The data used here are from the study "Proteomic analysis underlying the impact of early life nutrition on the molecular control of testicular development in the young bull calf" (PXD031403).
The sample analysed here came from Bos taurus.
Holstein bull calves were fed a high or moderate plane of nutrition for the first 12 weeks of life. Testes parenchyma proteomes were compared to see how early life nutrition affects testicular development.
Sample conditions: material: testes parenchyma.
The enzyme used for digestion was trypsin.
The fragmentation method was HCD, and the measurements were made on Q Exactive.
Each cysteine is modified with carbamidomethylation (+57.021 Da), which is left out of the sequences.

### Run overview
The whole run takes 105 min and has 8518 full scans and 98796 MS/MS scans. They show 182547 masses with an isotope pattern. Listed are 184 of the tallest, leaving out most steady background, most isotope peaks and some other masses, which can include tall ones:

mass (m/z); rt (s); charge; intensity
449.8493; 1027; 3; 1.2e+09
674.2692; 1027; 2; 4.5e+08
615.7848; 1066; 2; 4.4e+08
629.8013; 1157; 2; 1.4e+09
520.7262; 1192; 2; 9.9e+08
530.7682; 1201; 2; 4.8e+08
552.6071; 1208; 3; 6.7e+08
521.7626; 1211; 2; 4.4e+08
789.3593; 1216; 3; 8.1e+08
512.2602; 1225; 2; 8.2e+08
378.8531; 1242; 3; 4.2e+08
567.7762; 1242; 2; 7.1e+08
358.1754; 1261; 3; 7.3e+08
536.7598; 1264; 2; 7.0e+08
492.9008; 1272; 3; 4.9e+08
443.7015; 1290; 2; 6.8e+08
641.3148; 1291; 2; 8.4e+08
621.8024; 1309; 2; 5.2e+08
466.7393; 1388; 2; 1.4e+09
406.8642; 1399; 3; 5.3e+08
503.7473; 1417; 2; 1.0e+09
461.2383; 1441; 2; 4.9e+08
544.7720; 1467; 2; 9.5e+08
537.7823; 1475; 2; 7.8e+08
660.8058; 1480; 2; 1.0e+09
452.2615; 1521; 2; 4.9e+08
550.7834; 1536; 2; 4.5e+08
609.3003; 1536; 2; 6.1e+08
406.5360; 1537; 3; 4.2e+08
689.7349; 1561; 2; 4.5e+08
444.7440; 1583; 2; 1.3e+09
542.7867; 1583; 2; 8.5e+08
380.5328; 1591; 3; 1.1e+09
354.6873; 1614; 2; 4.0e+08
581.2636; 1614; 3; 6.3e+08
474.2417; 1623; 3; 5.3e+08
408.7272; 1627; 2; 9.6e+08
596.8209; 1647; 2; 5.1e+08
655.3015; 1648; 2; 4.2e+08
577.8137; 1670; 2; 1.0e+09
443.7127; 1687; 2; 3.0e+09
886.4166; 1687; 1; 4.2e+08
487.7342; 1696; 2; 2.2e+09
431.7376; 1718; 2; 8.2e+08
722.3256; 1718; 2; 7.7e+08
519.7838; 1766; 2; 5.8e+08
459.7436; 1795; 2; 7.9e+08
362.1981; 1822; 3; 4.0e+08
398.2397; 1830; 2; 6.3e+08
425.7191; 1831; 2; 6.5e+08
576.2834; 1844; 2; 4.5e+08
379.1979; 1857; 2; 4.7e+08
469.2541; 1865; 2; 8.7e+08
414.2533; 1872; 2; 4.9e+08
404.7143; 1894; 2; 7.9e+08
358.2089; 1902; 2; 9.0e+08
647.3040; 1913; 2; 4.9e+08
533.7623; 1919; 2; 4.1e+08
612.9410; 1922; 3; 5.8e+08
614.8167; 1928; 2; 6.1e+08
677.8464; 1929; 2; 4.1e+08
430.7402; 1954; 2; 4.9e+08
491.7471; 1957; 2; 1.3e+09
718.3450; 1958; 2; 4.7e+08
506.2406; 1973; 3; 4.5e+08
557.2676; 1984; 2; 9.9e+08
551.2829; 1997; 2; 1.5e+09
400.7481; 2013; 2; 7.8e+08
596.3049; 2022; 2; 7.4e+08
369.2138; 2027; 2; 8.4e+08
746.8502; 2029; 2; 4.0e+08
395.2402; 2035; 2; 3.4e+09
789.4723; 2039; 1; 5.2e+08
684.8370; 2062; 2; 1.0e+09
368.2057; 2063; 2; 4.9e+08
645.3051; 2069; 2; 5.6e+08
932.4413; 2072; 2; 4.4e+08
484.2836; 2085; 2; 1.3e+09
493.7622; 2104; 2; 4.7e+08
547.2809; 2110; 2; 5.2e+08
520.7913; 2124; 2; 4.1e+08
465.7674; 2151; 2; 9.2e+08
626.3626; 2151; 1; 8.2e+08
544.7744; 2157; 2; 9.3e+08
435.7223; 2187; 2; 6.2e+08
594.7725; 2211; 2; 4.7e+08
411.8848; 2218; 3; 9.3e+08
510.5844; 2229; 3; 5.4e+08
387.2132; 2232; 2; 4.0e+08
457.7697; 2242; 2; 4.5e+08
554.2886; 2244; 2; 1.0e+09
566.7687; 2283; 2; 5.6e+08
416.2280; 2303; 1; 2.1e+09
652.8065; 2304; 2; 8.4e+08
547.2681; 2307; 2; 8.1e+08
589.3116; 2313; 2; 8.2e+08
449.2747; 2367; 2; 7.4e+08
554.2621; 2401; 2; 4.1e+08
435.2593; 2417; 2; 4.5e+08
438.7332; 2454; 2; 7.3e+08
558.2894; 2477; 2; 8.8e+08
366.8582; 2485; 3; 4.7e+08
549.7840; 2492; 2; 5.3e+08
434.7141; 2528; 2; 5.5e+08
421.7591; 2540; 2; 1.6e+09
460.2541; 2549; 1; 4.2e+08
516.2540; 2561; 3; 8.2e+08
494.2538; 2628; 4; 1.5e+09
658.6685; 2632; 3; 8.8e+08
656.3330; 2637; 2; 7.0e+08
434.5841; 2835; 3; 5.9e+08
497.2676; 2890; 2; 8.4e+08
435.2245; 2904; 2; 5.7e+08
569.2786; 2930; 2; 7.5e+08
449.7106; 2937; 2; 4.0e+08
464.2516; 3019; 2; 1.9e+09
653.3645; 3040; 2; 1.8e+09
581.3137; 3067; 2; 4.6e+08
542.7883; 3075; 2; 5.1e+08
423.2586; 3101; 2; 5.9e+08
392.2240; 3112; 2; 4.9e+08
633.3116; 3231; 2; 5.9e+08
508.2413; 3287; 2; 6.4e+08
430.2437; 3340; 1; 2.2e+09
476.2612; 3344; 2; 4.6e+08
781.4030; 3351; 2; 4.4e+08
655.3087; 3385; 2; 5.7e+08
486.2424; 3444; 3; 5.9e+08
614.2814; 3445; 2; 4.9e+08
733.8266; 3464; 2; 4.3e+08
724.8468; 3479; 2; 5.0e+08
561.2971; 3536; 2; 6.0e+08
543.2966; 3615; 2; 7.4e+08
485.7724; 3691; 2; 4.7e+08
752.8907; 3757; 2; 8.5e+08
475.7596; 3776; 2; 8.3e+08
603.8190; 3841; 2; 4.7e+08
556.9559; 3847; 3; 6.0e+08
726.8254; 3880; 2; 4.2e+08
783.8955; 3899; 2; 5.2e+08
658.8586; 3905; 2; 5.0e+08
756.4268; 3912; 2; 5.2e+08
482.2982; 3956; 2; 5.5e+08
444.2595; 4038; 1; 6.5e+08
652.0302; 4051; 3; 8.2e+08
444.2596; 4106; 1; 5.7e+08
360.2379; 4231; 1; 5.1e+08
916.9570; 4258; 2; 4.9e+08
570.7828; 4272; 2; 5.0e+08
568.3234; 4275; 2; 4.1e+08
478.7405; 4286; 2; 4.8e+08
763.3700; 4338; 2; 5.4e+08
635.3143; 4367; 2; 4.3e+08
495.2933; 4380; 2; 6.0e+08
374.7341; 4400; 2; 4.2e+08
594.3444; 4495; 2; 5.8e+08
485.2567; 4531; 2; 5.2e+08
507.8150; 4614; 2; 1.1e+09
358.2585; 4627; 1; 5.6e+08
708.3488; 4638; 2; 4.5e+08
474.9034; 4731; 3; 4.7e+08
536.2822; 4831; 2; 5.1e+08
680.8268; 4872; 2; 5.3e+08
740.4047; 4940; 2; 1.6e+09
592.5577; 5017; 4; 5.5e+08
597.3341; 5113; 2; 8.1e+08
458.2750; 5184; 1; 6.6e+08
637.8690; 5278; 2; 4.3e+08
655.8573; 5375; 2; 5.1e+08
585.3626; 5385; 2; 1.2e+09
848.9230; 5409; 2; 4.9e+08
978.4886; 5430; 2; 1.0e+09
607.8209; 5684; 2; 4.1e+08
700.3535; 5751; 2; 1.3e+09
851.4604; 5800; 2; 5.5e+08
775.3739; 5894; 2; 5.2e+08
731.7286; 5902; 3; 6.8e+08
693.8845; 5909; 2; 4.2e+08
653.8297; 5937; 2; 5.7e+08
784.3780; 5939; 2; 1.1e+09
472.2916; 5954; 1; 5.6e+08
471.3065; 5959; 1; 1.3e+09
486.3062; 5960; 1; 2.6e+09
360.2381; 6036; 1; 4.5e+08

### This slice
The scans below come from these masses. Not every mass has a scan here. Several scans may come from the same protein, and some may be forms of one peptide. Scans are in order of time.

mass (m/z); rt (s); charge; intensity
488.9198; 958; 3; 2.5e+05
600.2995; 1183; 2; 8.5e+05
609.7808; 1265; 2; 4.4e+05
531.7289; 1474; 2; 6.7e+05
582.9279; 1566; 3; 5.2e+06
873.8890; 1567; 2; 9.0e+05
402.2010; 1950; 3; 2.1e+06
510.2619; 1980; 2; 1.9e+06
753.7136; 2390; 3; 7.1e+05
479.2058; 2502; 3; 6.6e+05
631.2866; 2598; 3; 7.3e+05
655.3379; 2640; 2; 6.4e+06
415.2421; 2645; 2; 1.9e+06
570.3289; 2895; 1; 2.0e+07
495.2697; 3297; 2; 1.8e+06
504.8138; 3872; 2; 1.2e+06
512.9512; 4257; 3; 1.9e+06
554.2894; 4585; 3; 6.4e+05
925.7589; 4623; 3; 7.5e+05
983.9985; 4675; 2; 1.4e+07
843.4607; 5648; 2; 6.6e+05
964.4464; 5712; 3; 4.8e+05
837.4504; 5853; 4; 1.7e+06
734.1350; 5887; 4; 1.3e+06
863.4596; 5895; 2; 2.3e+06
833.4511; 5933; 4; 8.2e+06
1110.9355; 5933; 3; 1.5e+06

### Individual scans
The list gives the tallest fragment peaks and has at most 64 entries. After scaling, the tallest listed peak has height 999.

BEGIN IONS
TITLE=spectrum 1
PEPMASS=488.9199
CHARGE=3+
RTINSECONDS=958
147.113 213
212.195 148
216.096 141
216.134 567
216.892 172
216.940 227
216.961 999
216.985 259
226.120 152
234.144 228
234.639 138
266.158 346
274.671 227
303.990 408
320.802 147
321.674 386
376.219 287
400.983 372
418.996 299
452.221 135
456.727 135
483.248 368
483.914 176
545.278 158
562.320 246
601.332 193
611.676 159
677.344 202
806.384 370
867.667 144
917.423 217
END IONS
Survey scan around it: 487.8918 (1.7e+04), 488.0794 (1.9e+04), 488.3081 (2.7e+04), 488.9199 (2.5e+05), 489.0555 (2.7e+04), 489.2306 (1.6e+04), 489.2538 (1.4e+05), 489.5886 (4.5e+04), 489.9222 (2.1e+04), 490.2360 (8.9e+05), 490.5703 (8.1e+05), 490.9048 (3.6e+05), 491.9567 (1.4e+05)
Rank 1: HKPAPQEDSVAASK (99%)
Protein: Lipase maturation factor 2 (LMF2, A1L504)
Fragment ions: 147.113 y(1), 216.134 y(2)-H2O, 226.120 internal PQ, 234.144 y(2), 266.158 b(2), 321.674 b(6)-NH3 2+, 376.219 y(4), 452.221 b(8) 2+, 483.248 p-NH3 3+, 545.278 b(10) 2+, 562.320 y(6), 677.344 y(7), 806.384 y(8), 917.423 y(9)-NH3

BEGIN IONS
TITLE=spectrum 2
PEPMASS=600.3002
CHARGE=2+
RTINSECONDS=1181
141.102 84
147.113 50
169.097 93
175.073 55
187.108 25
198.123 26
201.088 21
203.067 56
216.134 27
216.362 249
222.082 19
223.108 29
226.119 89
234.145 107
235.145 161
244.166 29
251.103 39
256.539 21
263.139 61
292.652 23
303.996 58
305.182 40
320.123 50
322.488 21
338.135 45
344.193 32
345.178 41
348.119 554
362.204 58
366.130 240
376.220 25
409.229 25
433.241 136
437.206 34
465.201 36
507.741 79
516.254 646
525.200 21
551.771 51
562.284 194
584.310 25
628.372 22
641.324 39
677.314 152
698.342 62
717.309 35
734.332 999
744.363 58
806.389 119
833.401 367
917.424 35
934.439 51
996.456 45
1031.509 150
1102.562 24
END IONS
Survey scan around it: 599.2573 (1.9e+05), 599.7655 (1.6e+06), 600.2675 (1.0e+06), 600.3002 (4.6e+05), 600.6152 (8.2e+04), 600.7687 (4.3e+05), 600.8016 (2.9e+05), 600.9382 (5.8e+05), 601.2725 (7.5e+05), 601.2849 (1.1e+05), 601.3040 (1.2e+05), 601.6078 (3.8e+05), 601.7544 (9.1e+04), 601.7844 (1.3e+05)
Relative to scan 1, this peptide measures about 265.15 Da lighter. Shared peaks include that scan's y(1), y(2), y(4) and y(8).
Rank 1: PAPQEDSVAASK (99%)
Protein: Lipase maturation factor 2 (LMF2, A1L504)
Fragment ions: 141.102 a(2), 147.113 y(1), 169.097 b(2), 216.134 y(2)-H2O, 234.145 y(2), 305.182 y(3), 376.220 y(4), 507.741 y(10)-NH3 2+, 516.254 y(10) 2+, 551.771 y(11) 2+, 806.389 y(8), 917.424 y(9)-NH3, 934.439 y(9), 1031.509 y(10)

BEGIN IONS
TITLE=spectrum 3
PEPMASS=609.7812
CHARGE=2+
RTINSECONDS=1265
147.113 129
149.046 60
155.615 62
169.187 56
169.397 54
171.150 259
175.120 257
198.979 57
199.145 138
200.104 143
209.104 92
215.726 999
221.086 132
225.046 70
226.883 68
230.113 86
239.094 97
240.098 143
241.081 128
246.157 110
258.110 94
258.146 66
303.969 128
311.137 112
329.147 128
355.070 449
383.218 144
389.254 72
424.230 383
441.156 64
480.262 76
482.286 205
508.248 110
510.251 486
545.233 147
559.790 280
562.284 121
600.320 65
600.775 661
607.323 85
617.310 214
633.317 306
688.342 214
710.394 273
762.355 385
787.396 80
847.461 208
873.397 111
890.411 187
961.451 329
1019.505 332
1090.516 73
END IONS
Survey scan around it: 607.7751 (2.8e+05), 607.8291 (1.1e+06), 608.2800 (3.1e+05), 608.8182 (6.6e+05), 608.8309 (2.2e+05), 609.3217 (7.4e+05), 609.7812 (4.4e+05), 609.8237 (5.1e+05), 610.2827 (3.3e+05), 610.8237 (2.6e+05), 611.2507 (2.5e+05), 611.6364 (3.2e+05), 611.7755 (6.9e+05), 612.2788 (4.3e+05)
Rank 1: QEAQEACNLR (99%)
Protein: C-type lectin domain family 14 member A (CLEC14A, Q148M5)
Fragment ions: 175.120 y(1), 230.113 a(2), 240.098 b(2)-H2O, 241.081 b(2)-NH3, 258.110 b(2), 311.137 b(3)-H2O, 329.147 b(3), 562.284 y(4), 600.775 p-H2O 2+, 633.317 y(5), 762.355 y(6), 873.397 y(7)-NH3, 890.411 y(7), 961.451 y(8), 1090.516 y(9)

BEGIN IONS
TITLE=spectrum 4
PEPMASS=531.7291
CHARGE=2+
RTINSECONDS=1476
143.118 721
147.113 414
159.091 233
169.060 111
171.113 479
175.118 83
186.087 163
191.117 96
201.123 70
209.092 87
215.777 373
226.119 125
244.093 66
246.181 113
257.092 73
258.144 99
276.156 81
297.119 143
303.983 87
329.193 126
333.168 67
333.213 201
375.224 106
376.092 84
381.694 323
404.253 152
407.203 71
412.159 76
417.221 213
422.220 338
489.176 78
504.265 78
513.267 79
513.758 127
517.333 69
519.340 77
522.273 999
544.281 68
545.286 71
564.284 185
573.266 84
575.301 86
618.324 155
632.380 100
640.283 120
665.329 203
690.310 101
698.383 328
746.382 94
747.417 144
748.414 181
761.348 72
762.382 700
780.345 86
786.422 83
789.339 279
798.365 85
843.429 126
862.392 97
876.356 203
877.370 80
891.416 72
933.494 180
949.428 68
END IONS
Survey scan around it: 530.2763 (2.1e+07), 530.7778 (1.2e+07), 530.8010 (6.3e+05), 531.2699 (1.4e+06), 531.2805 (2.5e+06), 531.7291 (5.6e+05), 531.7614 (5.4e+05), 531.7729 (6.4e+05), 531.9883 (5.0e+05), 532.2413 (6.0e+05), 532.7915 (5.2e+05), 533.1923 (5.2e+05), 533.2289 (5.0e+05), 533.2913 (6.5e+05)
Rank 1: WSSEEDGRP (70%); else something unlisted (30%)
Protein: Insulin-like 3 (INSL3, O77801), if the peptide is right
Fragment ions: 159.091 Imm-W, 329.193 y(3), 573.266 y(5), 789.339 y(7), 876.356 y(8)

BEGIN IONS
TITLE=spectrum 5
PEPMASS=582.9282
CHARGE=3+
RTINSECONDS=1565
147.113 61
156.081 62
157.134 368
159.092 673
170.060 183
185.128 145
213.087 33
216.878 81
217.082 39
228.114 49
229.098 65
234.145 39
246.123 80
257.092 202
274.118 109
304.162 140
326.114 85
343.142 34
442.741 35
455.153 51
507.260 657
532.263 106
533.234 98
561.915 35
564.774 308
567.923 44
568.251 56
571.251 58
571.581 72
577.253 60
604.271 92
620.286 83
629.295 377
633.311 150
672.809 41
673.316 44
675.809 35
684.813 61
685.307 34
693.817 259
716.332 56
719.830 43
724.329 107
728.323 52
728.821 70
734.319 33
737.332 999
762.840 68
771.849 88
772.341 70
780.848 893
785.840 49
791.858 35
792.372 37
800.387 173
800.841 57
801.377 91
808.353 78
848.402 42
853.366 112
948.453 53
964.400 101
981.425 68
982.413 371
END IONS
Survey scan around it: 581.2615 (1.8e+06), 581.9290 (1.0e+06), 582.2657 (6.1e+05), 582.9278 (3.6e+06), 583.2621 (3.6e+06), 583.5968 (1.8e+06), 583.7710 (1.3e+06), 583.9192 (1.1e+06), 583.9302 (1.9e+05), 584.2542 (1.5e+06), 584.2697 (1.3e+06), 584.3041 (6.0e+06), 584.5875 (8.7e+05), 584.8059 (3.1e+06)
Rank 1: WSSEEDGRPVAGGDRE (99%)
Protein: Insulin-like 3 (INSL3, O77801)
Fragment ions: 159.092 Imm-W, 217.082 internal SE, 246.123 a(2), 274.118 b(2), 304.162 y(2), 343.142 b(3)-H2O, 507.260 y(10) 2+, 533.234 y(5), 564.774 y(11) 2+, 577.253 p-NH3 3+, 604.271 y(6), 620.286 y(12)-H2O 2+, 629.295 y(12) 2+, 684.813 y(13)-H2O 2+, 685.307 y(13)-NH3 2+, 693.817 y(13) 2+, 728.323 y(14)-H2O 2+, 728.821 y(14)-NH3 2+, 737.332 y(14) 2+, 771.849 y(15)-H2O 2+, 772.341 y(15)-NH3 2+, 780.848 y(15) 2+, 800.387 y(8)

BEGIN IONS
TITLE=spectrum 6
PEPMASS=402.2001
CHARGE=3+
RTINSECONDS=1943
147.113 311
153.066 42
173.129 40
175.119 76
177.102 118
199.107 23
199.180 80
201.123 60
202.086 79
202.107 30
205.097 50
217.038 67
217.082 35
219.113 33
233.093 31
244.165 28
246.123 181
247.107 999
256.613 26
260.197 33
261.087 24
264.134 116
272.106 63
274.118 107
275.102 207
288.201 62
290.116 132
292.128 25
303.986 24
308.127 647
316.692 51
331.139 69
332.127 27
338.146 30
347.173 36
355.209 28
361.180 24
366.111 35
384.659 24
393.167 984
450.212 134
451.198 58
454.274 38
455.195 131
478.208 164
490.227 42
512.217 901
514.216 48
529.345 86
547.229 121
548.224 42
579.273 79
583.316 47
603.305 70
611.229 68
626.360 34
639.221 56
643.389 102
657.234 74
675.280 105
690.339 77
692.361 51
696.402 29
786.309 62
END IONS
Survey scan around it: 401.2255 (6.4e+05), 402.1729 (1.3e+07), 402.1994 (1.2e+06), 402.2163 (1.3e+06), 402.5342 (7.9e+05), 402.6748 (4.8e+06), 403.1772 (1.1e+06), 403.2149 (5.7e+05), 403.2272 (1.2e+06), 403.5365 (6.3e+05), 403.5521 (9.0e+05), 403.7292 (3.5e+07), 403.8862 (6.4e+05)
Rank 1: EYTDLEVAHK (90%)
Protein: Reticulon (RTN4, F1N405)
Fragment ions: 147.113 y(1), 275.102 b(2)-H2O, 355.209 y(3), 454.274 y(4), 583.316 y(5), 696.402 y(6)

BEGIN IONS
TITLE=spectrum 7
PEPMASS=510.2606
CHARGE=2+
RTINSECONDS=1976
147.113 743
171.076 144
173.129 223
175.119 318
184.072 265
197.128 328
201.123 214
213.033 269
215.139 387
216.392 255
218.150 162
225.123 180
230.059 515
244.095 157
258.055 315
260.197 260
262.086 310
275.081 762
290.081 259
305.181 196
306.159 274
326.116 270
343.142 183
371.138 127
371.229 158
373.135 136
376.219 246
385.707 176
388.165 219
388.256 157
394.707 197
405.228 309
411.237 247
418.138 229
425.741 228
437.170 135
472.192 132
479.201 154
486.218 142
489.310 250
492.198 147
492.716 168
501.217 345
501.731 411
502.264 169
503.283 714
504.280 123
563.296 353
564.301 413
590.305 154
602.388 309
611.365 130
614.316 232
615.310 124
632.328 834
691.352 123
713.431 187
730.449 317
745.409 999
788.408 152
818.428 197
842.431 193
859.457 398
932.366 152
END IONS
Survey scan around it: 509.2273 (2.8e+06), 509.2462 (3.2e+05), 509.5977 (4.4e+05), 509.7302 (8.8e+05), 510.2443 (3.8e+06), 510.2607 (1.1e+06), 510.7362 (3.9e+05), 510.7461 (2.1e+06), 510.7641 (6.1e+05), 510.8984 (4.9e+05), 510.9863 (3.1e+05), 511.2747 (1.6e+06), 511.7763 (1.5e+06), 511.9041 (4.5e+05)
Rank 1: CEQLLASAK (90%)
Protein: peptidylprolyl isomerase (FKBP15, A0AAA9TG77)
Fragment ions: 147.113 y(1), 201.123 y(2)-NH3, 218.150 y(2), 262.086 a(2), 290.081 b(2), 305.181 y(3), 376.219 y(4), 418.138 b(3), 489.310 y(5), 602.388 y(6), 730.449 y(7)

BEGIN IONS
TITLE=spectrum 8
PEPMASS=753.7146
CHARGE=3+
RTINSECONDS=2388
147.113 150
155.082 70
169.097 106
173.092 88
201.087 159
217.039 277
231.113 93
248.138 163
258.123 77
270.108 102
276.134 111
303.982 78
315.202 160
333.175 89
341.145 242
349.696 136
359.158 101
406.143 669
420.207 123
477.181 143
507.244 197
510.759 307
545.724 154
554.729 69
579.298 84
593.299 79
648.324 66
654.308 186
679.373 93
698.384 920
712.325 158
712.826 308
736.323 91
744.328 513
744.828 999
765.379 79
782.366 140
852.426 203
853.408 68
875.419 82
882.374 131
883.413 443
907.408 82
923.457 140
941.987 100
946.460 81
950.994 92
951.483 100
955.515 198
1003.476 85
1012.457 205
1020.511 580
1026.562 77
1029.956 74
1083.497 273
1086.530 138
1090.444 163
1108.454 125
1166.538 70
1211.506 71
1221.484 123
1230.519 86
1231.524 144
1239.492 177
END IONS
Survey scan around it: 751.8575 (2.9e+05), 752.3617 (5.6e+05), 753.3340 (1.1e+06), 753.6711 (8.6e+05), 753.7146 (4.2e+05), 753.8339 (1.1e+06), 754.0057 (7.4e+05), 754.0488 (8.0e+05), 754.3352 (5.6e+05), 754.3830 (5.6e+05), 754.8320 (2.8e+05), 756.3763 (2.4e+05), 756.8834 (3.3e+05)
Rank 1: AESAPPPADAPASAAGTVPASQPAK (90%)
Protein: Ubiquitin carboxyl-terminal hydrolase 10 (USP10, A5PJS6)
Fragment ions: 147.113 y(1), 173.092 a(2), 201.087 b(2), 270.108 b(3)-H2O, 315.202 y(3), 341.145 b(4)-H2O, 349.696 y(7) 2+, 359.158 b(4), 698.384 y(7), 907.408 b(10), 941.987 y(21)-H2O 2+, 950.994 y(21) 2+, 955.515 y(10), 1026.562 y(11)
Another precursor seems to contribute: QFM(+15.99)AETQFSSGEK (2+, m/z 753.33): 276.134 b(2), 333.175 y(3), 420.207 y(4), 507.244 y(5), 654.308 y(6), 782.366 y(7), 883.413 y(8), 1012.457 y(9), 1083.497 y(10)

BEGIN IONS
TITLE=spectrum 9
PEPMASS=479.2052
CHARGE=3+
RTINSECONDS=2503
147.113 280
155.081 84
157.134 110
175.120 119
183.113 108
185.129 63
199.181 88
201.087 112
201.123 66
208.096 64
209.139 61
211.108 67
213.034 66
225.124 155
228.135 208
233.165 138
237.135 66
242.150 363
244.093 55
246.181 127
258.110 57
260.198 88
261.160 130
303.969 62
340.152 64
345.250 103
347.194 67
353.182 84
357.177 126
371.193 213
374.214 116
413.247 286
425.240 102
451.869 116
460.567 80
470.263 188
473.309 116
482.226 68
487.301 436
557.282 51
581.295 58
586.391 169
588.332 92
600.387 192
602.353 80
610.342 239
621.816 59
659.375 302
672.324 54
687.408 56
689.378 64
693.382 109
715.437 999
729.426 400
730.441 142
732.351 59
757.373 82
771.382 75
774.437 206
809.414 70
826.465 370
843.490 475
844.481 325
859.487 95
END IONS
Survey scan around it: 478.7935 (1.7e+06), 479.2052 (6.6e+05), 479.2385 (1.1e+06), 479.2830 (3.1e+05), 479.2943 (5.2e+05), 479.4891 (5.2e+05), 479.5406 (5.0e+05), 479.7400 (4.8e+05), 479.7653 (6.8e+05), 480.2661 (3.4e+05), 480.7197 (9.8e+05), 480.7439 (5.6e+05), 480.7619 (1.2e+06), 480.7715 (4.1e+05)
Rank 1: EDAMAM(+15.99)VDHCLK (55%); else EDAM(+15.99)AMVDHCLK (30%)
Protein: Matrin 3 (MATR3, A0AAA9TE63)
Fragment ions for the first candidate: 147.113 y(1), 260.198 y(2), 557.282 y(4), 771.382 y(6)
Another precursor seems to contribute: LNEILQAR (2+, m/z 478.78): 175.120 y(1), 228.135 b(2), 357.177 b(3), 374.214 y(3), 470.263 b(4), 487.301 y(4), 600.387 y(5), 729.426 y(6)

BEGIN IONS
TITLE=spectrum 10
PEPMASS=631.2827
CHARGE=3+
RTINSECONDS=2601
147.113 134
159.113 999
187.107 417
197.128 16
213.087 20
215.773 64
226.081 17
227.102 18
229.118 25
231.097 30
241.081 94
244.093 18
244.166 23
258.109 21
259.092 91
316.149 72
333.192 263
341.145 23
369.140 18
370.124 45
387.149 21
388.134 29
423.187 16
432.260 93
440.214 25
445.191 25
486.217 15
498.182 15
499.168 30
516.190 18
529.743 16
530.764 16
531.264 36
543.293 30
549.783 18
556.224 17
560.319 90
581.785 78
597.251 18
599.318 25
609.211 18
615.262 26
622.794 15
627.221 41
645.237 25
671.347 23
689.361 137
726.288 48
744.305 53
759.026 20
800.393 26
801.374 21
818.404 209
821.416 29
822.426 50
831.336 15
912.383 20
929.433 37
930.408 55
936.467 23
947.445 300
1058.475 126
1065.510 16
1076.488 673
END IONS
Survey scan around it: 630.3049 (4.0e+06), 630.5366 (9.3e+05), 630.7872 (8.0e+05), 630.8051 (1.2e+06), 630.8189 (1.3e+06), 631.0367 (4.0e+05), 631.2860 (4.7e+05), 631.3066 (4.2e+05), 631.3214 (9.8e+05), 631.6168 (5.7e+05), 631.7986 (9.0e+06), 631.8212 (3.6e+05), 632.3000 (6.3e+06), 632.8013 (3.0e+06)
Rank 1: ENLTEISSESMTGHDNK (60%); else something unlisted (40%)
Protein: Reticulon (RTN4, F1N405), if the peptide is right
Fragment ions: 147.113 y(1), 226.081 b(2)-H2O, 244.093 b(2), 440.214 b(4)-H2O, 445.191 y(8) 2+
Another precursor seems to contribute: SVEEEEQVWK (2+, m/z 631.80): 187.107 b(2), 316.149 b(3), 333.192 y(2), 432.260 y(3), 560.319 y(4), 689.361 y(5), 818.404 y(6), 831.336 b(7), 930.408 b(8), 947.445 y(7), 1076.488 y(8)

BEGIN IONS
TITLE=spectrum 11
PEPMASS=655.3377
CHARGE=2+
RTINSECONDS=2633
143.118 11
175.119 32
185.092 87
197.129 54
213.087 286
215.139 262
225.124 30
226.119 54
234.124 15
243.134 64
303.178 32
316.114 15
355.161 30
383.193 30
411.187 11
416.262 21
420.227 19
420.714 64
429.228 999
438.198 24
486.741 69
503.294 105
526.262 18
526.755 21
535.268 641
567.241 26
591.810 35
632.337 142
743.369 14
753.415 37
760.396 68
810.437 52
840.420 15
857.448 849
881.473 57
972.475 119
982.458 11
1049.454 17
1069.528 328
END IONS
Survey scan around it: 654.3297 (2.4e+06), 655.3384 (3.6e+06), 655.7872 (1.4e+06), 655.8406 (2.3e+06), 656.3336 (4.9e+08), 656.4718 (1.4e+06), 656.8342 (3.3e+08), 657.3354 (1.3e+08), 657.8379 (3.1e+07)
Rank 1: SPPQPPRPDYR (60%); else something unlisted (40%)
Protein: SH2 domain containing adaptor protein B (SHB, A0AAA9U0Q6), if the peptide is right
Fragment ions: 175.119 y(1), 185.092 b(2), 420.227 b(8)-H2O 2+, 420.714 b(8)-NH3 2+, 429.228 b(8) 2+, 486.741 b(9) 2+, 743.369 b(7)-NH3, 760.396 b(7), 840.420 b(8)-NH3, 857.448 b(8), 972.475 b(9)

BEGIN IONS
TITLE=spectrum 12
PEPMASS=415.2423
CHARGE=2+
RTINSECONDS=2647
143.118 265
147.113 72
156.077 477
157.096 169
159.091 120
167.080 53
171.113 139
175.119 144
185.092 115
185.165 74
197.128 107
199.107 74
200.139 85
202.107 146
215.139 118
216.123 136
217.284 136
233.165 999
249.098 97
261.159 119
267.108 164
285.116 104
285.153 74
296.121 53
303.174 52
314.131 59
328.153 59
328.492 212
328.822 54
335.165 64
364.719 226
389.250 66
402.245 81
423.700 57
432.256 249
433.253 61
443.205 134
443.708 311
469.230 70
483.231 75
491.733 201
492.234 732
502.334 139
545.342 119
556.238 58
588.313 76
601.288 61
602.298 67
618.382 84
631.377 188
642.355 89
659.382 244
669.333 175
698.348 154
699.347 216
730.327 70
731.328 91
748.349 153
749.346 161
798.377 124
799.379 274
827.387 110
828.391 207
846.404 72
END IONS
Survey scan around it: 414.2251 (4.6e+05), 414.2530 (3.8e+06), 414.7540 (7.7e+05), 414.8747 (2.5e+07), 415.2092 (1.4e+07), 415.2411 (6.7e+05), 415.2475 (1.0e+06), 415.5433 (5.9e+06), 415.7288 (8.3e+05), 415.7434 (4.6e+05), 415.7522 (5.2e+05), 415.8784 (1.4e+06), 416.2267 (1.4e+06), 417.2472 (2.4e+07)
Rank 1: TPELTLR (90%)
Protein: Apoptosis related protein 3 isoform b (C2orf28, A1L597)
Fragment ions: 171.113 a(2), 175.119 y(1), 199.107 b(2), 328.153 b(3), 364.719 y(6) 2+, 389.250 y(3), 502.334 y(4), 631.377 y(5)

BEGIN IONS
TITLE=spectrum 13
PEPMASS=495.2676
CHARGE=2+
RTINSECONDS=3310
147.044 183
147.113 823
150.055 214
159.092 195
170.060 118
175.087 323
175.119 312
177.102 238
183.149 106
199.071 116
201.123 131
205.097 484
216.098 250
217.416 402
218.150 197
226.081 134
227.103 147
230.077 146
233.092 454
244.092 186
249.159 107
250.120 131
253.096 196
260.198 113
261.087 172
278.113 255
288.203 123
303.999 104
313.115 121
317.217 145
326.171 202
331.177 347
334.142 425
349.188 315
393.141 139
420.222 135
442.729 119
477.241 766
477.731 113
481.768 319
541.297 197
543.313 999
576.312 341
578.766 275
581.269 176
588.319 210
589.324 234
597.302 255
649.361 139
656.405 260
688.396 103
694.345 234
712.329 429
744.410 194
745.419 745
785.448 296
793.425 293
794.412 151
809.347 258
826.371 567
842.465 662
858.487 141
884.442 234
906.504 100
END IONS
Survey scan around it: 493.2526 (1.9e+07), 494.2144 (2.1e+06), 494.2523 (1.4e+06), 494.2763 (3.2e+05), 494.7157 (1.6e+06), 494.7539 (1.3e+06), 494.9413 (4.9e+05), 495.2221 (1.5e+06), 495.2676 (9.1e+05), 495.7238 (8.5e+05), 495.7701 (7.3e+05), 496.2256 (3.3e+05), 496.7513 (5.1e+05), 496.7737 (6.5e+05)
Rank 1: FGELPEVAK (99%)
Protein: Ankyrin repeat, SAM and basic leucine zipper domain-containing protein 1 (ASZ1, Q8WMX8)
Fragment ions: 147.113 y(1), 177.102 a(2), 201.123 y(2)-NH3, 205.097 b(2), 218.150 y(2), 317.217 y(3), 326.171 internal PEV, 334.142 b(3), 543.313 y(5), 656.405 y(6), 785.448 y(7), 842.465 y(8)

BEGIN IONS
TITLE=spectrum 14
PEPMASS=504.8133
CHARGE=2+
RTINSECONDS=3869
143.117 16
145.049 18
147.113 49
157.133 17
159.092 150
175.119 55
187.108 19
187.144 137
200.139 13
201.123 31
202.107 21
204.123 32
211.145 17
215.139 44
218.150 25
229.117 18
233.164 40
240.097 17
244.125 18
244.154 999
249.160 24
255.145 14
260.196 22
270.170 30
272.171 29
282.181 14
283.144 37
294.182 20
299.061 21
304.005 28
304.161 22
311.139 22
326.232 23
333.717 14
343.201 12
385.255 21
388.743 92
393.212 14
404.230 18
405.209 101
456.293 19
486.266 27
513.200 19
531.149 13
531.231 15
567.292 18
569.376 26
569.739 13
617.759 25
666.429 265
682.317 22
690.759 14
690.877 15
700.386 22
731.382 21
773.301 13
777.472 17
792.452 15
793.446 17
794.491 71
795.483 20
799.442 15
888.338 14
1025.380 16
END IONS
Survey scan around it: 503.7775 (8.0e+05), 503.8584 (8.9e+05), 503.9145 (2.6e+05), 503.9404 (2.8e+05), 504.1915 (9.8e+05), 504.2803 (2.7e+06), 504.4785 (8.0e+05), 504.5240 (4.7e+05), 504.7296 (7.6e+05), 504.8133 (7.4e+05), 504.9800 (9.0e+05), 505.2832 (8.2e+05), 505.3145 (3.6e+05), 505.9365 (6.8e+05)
Rank 1: TIQPLALPR (99%)
Protein: Granzyme M (GZMM, E1BP32)
Fragment ions: 175.119 y(1), 187.144 a(2), 215.139 b(2), 255.145 y(2)-NH3, 272.171 y(2), 282.181 internal PLA, 333.717 y(6) 2+, 343.201 b(3), 385.255 y(3), 456.293 y(4), 569.376 y(5), 666.429 y(6), 794.491 y(7)

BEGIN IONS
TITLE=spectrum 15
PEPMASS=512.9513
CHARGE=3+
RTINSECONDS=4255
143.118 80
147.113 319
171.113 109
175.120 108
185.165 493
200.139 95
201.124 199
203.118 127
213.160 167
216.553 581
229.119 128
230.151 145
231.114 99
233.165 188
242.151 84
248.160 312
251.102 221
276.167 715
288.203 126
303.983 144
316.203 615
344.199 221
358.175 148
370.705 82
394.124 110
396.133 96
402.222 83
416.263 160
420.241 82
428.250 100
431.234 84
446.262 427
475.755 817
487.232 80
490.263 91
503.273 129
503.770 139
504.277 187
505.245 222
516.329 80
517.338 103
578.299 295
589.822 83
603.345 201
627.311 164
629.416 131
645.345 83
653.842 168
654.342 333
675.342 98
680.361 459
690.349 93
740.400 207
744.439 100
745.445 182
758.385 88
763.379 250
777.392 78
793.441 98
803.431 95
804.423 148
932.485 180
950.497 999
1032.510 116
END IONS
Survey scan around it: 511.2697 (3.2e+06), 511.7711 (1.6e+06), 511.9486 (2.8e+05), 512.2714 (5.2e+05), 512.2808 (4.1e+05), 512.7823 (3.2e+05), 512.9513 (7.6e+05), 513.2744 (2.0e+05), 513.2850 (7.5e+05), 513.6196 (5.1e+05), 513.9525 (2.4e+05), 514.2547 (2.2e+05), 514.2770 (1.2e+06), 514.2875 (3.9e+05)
Rank 1: VLQELDVHVLDTR (99%)
Protein: Granzyme M (GZMM, E1BP32)
Fragment ions: 175.120 y(1), 185.165 a(2), 213.160 b(2), 276.167 y(2), 370.705 y(6) 2+, 420.241 y(7) 2+, 504.277 y(4), 603.345 y(5), 653.842 y(11)-H2O 2+, 654.342 y(11)-NH3 2+, 680.361 b(6)-H2O, 740.400 y(6)

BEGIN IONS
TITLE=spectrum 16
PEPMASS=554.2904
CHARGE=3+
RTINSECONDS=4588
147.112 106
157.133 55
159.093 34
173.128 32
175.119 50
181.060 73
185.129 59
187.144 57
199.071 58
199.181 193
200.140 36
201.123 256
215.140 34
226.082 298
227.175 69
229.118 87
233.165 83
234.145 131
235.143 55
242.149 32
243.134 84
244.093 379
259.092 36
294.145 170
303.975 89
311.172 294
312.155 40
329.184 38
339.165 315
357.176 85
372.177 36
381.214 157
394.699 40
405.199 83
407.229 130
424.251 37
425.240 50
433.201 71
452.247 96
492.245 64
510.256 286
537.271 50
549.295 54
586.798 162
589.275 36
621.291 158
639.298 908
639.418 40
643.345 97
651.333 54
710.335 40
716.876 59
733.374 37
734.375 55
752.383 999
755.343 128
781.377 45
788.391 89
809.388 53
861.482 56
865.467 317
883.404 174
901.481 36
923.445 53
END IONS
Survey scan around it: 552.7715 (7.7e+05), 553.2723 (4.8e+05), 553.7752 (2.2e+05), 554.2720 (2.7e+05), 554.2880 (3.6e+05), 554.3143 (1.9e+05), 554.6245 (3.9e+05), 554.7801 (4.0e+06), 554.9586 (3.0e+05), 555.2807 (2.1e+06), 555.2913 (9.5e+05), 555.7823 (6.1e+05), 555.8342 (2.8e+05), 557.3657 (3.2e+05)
Rank 1: DLFIGDVIHNAGPHR (90%)
Protein: Hexosyltransferase (B3GNT2, A7YY64)
Fragment ions: 175.119 y(1), 201.123 a(2), 229.118 b(2), 394.699 y(7) 2+, 586.798 y(11) 2+, 643.345 y(12) 2+, 651.333 y(6), 716.876 y(13) 2+, 788.391 y(7), 901.481 y(8)
Another precursor seems to contribute: ENILEEFSK (2+, m/z 554.78): 147.112 y(1), 234.145 y(2), 244.093 b(2), 357.176 b(3), 381.214 y(3), 510.256 y(4), 639.298 y(5), 752.383 y(6), 865.467 y(7)

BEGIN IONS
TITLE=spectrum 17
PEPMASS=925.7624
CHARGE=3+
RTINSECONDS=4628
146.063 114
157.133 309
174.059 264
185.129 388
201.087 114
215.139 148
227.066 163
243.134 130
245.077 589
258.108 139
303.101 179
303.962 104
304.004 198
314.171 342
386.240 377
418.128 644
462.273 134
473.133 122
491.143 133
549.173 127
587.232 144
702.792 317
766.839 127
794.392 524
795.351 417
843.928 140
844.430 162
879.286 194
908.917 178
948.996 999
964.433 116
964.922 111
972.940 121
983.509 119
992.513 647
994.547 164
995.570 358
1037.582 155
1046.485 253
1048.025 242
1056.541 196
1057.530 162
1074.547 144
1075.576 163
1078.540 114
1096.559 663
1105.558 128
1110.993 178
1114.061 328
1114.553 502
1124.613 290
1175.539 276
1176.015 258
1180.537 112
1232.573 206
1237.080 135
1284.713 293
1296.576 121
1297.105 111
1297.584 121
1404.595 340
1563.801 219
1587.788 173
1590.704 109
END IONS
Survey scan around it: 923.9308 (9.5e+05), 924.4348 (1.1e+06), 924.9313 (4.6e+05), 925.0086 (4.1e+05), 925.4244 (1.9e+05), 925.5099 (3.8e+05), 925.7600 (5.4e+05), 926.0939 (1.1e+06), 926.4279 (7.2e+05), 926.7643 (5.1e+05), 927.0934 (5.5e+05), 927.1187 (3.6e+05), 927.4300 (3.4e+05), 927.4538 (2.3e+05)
Rank 1: (+42.01)-MEDMDQSPLVSSSSDSPPRPQPAFK (99%)
Protein: Reticulon (RTN4, F1N405)
Fragment ions: 146.063 a(1), 174.059 b(1), 303.101 b(2), 418.128 b(3), 462.273 y(4), 491.143 internal EDMD, 549.173 b(4), 794.392 y(15) 2+, 843.928 y(16) 2+, 844.430 y(16) 2+ iso1, 879.286 b(7), 948.996 y(18) 2+, 983.509 y(19)-H2O 2+, 992.513 y(19) 2+, 1037.582 y(9), 1048.025 y(20)-NH3 2+, 1056.541 y(20) 2+, 1114.061 y(21) 2+, 1114.553 y(21) 2+ iso1, 1124.613 y(10), 1237.080 y(23) 2+, 1587.788 y(15)

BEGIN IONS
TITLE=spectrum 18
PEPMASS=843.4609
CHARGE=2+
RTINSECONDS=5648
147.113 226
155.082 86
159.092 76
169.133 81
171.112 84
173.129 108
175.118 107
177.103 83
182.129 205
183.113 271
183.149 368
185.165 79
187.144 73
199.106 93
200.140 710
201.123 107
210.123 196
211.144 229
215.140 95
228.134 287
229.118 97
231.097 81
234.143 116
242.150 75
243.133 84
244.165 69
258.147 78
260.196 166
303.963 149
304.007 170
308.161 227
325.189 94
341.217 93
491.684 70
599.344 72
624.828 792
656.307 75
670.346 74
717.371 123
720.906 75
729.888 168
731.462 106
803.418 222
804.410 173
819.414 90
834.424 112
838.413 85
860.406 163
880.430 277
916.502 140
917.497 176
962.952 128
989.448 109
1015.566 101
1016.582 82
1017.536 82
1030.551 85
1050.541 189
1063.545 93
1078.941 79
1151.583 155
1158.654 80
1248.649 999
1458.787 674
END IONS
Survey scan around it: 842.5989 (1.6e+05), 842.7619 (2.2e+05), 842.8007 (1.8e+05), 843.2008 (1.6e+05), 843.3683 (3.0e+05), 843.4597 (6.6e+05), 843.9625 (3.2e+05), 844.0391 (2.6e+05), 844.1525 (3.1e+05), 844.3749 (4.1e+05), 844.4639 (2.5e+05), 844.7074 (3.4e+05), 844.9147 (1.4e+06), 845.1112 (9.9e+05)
Rank 1: QVPLPTGIYNLDDLK (99%)
Protein: General transcription and DNA repair factor IIH helicase subunit XPD (ERCC2, A6QLJ0)
Fragment ions: 147.113 y(1), 171.112 internal GI, 183.149 internal PL-CO, 199.106 internal PT, 200.140 a(2), 201.123 internal LD-CO, 210.123 b(2)-H2O, 211.144 internal PL, 228.134 b(2), 229.118 internal LD, 260.196 y(2), 308.161 b(3)-NH3, 325.189 b(3), 624.828 y(11) 2+, 717.371 y(6), 729.888 y(13) 2+, 880.430 y(7), 1050.541 y(9), 1151.583 y(10), 1248.649 y(11), 1458.787 y(13)

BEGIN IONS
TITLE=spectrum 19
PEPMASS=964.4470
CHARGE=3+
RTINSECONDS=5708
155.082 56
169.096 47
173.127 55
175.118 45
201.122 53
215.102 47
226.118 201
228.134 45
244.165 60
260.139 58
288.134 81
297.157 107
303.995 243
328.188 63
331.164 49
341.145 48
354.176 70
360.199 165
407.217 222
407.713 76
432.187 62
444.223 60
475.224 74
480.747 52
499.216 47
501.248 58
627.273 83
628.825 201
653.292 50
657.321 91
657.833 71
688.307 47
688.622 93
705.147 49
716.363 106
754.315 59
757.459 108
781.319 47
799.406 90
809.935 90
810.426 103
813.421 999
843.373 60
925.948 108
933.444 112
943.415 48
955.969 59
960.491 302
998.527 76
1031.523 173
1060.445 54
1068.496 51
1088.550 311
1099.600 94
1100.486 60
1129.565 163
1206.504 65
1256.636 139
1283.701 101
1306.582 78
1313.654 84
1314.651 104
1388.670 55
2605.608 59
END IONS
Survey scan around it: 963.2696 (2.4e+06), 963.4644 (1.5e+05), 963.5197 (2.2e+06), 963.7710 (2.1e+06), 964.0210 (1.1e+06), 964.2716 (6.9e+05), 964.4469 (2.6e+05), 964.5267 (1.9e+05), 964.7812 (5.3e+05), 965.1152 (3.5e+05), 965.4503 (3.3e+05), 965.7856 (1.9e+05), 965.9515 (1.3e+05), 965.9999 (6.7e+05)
Rank 1: TWGSPQDATDFVSDAGPAGAFPGALDGGAR (90%)
Protein: Ubiquitin carboxyl-terminal hydrolase 10 (USP10, A5PJS6)
Fragment ions: 155.082 internal GP, 169.096 internal PA, 175.118 y(1), 226.118 internal PQ, 260.139 a(2), 288.134 b(2), 297.157 internal AGPA, 341.145 internal PQD, 360.199 y(4), 407.217 y(9) 2+, 432.187 b(4), 444.223 internal PAGAF, 475.224 y(5), 480.747 y(10) 2+, 628.825 y(14) 2+, 657.321 y(15) 2+, 716.363 y(8), 754.315 b(7)-H2O, 813.421 y(9), 843.373 b(8), 960.491 y(10), 1031.523 y(11), 1088.550 y(12), 1206.504 b(11), 1256.636 y(14), 1313.654 y(15), 1314.651 y(15) iso1

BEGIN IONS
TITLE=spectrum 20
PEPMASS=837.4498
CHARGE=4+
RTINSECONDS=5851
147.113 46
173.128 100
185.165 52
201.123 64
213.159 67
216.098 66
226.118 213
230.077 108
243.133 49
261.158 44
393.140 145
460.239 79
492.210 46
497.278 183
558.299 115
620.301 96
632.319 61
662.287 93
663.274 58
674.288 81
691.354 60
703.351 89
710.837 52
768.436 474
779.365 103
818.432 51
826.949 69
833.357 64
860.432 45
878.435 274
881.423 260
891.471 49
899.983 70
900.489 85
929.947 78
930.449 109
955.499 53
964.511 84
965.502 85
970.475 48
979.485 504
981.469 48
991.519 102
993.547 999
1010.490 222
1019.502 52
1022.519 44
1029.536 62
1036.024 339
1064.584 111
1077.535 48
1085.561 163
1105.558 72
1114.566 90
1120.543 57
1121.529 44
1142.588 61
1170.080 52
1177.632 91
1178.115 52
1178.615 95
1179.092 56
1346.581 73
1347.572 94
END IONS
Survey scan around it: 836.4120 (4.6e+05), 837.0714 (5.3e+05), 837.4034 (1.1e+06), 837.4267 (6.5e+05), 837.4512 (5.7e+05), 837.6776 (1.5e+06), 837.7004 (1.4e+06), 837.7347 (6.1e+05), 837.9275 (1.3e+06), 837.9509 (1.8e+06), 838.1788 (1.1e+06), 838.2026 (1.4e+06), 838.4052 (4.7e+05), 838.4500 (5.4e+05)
Rank 1: WLEGQHLLHGLM(+15.99)ASGDPVLVLAPQPLPQASR (90%)
Protein: Insulin-like 3 (INSL3, O77801)
Fragment ions: 185.165 internal VL-CO, 213.159 internal VL, 216.098 internal ASG, 226.118 internal PQ, 243.133 internal LE, 497.278 y(9) 2+, 558.299 y(5), 620.301 b(17) 3+, 768.436 y(7), 881.423 b(16) 2+, 929.947 b(17) 2+, 930.449 b(17) 2+ iso1, 970.475 b(18)-H2O 2+, 979.485 b(18) 2+, 993.547 y(9), 1036.024 b(19) 2+, 1064.584 y(10), 1085.561 b(20) 2+

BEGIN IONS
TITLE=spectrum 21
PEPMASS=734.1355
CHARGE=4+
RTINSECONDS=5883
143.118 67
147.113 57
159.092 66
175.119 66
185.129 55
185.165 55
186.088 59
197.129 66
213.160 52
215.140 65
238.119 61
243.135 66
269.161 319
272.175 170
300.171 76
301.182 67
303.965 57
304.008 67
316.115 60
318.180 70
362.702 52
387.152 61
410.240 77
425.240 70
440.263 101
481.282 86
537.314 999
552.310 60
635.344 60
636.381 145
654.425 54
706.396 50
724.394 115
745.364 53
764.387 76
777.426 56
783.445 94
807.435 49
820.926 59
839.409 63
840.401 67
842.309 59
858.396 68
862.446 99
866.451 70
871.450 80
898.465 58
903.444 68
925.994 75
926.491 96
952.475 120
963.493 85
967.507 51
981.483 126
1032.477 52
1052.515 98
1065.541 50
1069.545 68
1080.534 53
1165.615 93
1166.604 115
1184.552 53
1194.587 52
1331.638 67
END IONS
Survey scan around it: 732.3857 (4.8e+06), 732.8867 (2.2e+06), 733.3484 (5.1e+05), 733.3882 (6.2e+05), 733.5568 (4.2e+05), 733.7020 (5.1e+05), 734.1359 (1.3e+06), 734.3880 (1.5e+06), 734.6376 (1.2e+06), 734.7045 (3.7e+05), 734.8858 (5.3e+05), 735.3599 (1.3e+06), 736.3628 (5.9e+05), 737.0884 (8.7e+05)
Rank 1: AAPVAAAATAATPASAPLVDFGNDFVPPAPR (99%)
Protein: Reticulon (RTN4, F1N405)
Fragment ions: 175.119 y(1), 185.165 internal LV-CO, 197.129 internal PV, 213.160 internal LV, 269.161 y(5) 2+, 272.175 y(2), 410.240 b(5), 425.240 internal PLVD, 440.263 y(4), 481.282 b(6), 537.314 y(5), 552.310 b(7), 636.381 y(6), 706.396 b(9)-H2O, 724.394 b(9), 777.426 b(10)-H2O, 783.445 y(7), 820.926 y(15) 2+, 898.465 y(8), 967.507 b(12), 1052.515 y(10)-NH3, 1069.545 y(10), 1331.638 y(12)

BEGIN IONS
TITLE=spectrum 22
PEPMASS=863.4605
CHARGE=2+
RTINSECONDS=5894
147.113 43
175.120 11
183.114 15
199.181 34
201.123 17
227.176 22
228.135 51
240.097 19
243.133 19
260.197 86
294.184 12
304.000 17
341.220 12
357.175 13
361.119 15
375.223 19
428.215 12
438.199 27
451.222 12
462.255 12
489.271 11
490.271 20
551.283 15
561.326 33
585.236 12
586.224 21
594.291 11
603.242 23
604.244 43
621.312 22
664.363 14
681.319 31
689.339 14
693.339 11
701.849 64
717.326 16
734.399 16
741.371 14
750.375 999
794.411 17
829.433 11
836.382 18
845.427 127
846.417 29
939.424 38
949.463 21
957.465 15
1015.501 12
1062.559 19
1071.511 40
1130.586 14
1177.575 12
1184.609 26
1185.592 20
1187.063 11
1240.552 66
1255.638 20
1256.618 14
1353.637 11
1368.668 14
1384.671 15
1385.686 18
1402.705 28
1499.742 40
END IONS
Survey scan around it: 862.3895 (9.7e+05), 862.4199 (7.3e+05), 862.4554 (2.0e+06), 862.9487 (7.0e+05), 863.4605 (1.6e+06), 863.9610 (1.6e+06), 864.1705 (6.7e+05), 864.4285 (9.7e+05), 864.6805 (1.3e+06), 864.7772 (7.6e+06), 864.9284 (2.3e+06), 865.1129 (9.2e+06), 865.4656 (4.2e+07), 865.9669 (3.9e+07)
Rank 1: LIPPQDILCDVSDLK (99%)
Protein: Exocyst complex component Sec8 (EXOC4, A6QLD1)
Fragment ions: 147.113 y(1), 199.181 a(2), 227.176 b(2), 260.197 y(2), 357.175 internal QDI, 375.223 y(3), 438.199 internal PPQD, 462.255 y(4), 551.283 internal PPQDI, 561.326 y(5), 664.363 b(6), 693.339 y(12)-NH3 2+, 701.849 y(12) 2+, 741.371 y(13)-H2O 2+, 750.375 y(13) 2+, 836.382 y(7), 949.463 y(8), 1062.559 y(9), 1177.575 y(10), 1384.671 y(12)-H2O, 1385.686 y(12)-H2O iso1, 1402.705 y(12), 1499.742 y(13)
Another precursor seems to contribute: LNLEAINYLSAGGDFK (2+, m/z 862.95): 228.135 b(2), 294.184 y(2), 341.220 b(3), 594.291 y(6), 681.319 y(7), 957.465 y(9), 1071.511 y(10), 1255.638 y(12)

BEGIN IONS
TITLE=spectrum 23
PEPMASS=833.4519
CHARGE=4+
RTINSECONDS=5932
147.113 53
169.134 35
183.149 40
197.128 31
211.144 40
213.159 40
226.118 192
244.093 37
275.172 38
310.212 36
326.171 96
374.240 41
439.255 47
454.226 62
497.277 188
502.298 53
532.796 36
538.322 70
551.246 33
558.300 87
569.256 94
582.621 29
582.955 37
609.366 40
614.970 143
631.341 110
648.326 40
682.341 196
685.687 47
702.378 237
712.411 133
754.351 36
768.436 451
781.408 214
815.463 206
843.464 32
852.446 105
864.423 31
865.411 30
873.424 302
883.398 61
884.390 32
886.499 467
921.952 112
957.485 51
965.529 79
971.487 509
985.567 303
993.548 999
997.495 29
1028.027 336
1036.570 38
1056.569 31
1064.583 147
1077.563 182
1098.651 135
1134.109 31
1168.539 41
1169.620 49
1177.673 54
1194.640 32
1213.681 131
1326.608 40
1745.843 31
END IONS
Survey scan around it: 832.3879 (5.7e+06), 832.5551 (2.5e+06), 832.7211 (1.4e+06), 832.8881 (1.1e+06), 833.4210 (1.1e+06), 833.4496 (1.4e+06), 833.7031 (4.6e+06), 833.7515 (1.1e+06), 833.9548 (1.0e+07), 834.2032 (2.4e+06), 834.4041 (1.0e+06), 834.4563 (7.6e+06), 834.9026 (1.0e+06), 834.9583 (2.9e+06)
Relative to scan 20, this peptide measures about 15.99 Da lighter. Shared peaks include scan 20's y(5), y(7), y(9), y(9) 2+ and y(10). Moved by the same mass, divided by the ion's charge: scan 20's b(16) 2+ to 873.424, b(17) 2+ to 921.952, b(17) 3+ to 614.970, b(18) 2+ to 971.487, b(19) 2+ to 1028.027.
Rank 1: WLEGQHLLHGLMASGDPVLVLAPQPLPQASR (90%)
Protein: Insulin-like 3 (INSL3, O77801)
Fragment ions: 169.134 internal PV-CO, 183.149 internal PL-CO, 197.128 internal PV, 211.144 internal PL, 213.159 internal VL, 226.118 internal PQ, 310.212 internal PVL, 497.277 y(9) 2+, 532.796 y(10) 2+, 558.300 y(5), 582.621 b(16) 3+, 582.955 b(16) 3+ iso1, 614.970 b(17) 3+, 685.687 b(19) 3+, 768.436 y(7), 873.424 b(16) 2+, 921.952 b(17) 2+, 971.487 b(18) 2+, 993.548 y(9), 1028.027 b(19) 2+, 1064.583 y(10), 1077.563 b(20) 2+, 1134.109 b(21) 2+, 1169.620 b(22) 2+, 1177.673 y(11), 1745.843 b(16)

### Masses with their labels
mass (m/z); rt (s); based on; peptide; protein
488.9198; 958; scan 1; HKPAPQEDSVAASK; LMF2
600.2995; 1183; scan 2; PAPQEDSVAASK; LMF2
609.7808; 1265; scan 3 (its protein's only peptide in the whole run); QEAQEACNLR; CLEC14A (rests on one peptide)
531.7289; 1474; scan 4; WSSEEDGRP (uncertain); INSL3, if the peptide is right
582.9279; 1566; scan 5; WSSEEDGRPVAGGDRE; INSL3
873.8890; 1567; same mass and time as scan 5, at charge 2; WSSEEDGRPVAGGDRE; INSL3
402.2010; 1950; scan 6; EYTDLEVAHK; RTN4
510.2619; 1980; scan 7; CEQLLASAK; FKBP15
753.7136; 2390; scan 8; AESAPPPADAPASAAGTVPASQPAK; USP10
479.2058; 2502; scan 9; EDAMAM(+15.99)VDHCLK (site uncertain); MATR3
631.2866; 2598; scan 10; ENLTEISSESMTGHDNK (uncertain); RTN4, if the peptide is right
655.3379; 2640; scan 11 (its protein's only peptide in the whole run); SPPQPPRPDYR (uncertain); SHB, if the peptide is right (rests on one peptide)
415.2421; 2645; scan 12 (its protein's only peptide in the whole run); TPELTLR; C2orf28 (rests on one peptide)
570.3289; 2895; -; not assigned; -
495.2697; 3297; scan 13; FGELPEVAK; ASZ1
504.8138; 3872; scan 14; TIQPLALPR; GZMM
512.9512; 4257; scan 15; VLQELDVHVLDTR; GZMM
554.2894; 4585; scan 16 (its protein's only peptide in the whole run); DLFIGDVIHNAGPHR; B3GNT2 (rests on one peptide)
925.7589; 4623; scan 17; (+42.01)-MEDMDQSPLVSSSSDSPPRPQPAFK; RTN4
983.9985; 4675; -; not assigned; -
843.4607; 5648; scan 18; QVPLPTGIYNLDDLK; ERCC2
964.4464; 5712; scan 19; TWGSPQDATDFVSDAGPAGAFPGALDGGAR; USP10
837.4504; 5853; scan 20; WLEGQHLLHGLM(+15.99)ASGDPVLVLAPQPLPQASR; INSL3
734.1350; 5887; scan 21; AAPVAAAATAATPASAPLVDFGNDFVPPAPR; RTN4
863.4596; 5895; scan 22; LIPPQDILCDVSDLK; EXOC4
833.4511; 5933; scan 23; WLEGQHLLHGLMASGDPVLVLAPQPLPQASR; INSL3
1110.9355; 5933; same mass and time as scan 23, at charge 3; WLEGQHLLHGLMASGDPVLVLAPQPLPQASR; INSL3

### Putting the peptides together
- Scans 1 and 2: 2 peptides of Lipase maturation factor 2 (LMF2, A1L504). These scans cover residues 669-682 of its 703 residues.
- Scans 5, 20 and 23: 2 peptides of Insulin-like 3 (INSL3, O77801). These scans cover residues 51-66 and 70-100 of its 132 residues. Scan 4 may belong here too.
- Scans 6, 17 and 21: 3 peptides of Reticulon (RTN4, F1N405). These scans cover residues 1-25, 67-97 and 898-907 of its 1230 residues. Scan 10 may belong here too.
- Scans 8 and 19: 2 peptides of Ubiquitin carboxyl-terminal hydrolase 10 (USP10, A5PJS6). These scans cover residues 208-237 and 317-341 of its 800 residues.
- Scans 14 and 15: 2 peptides of Granzyme M (GZMM, E1BP32). These scans cover residues 123-131 and 159-171 of its 289 residues.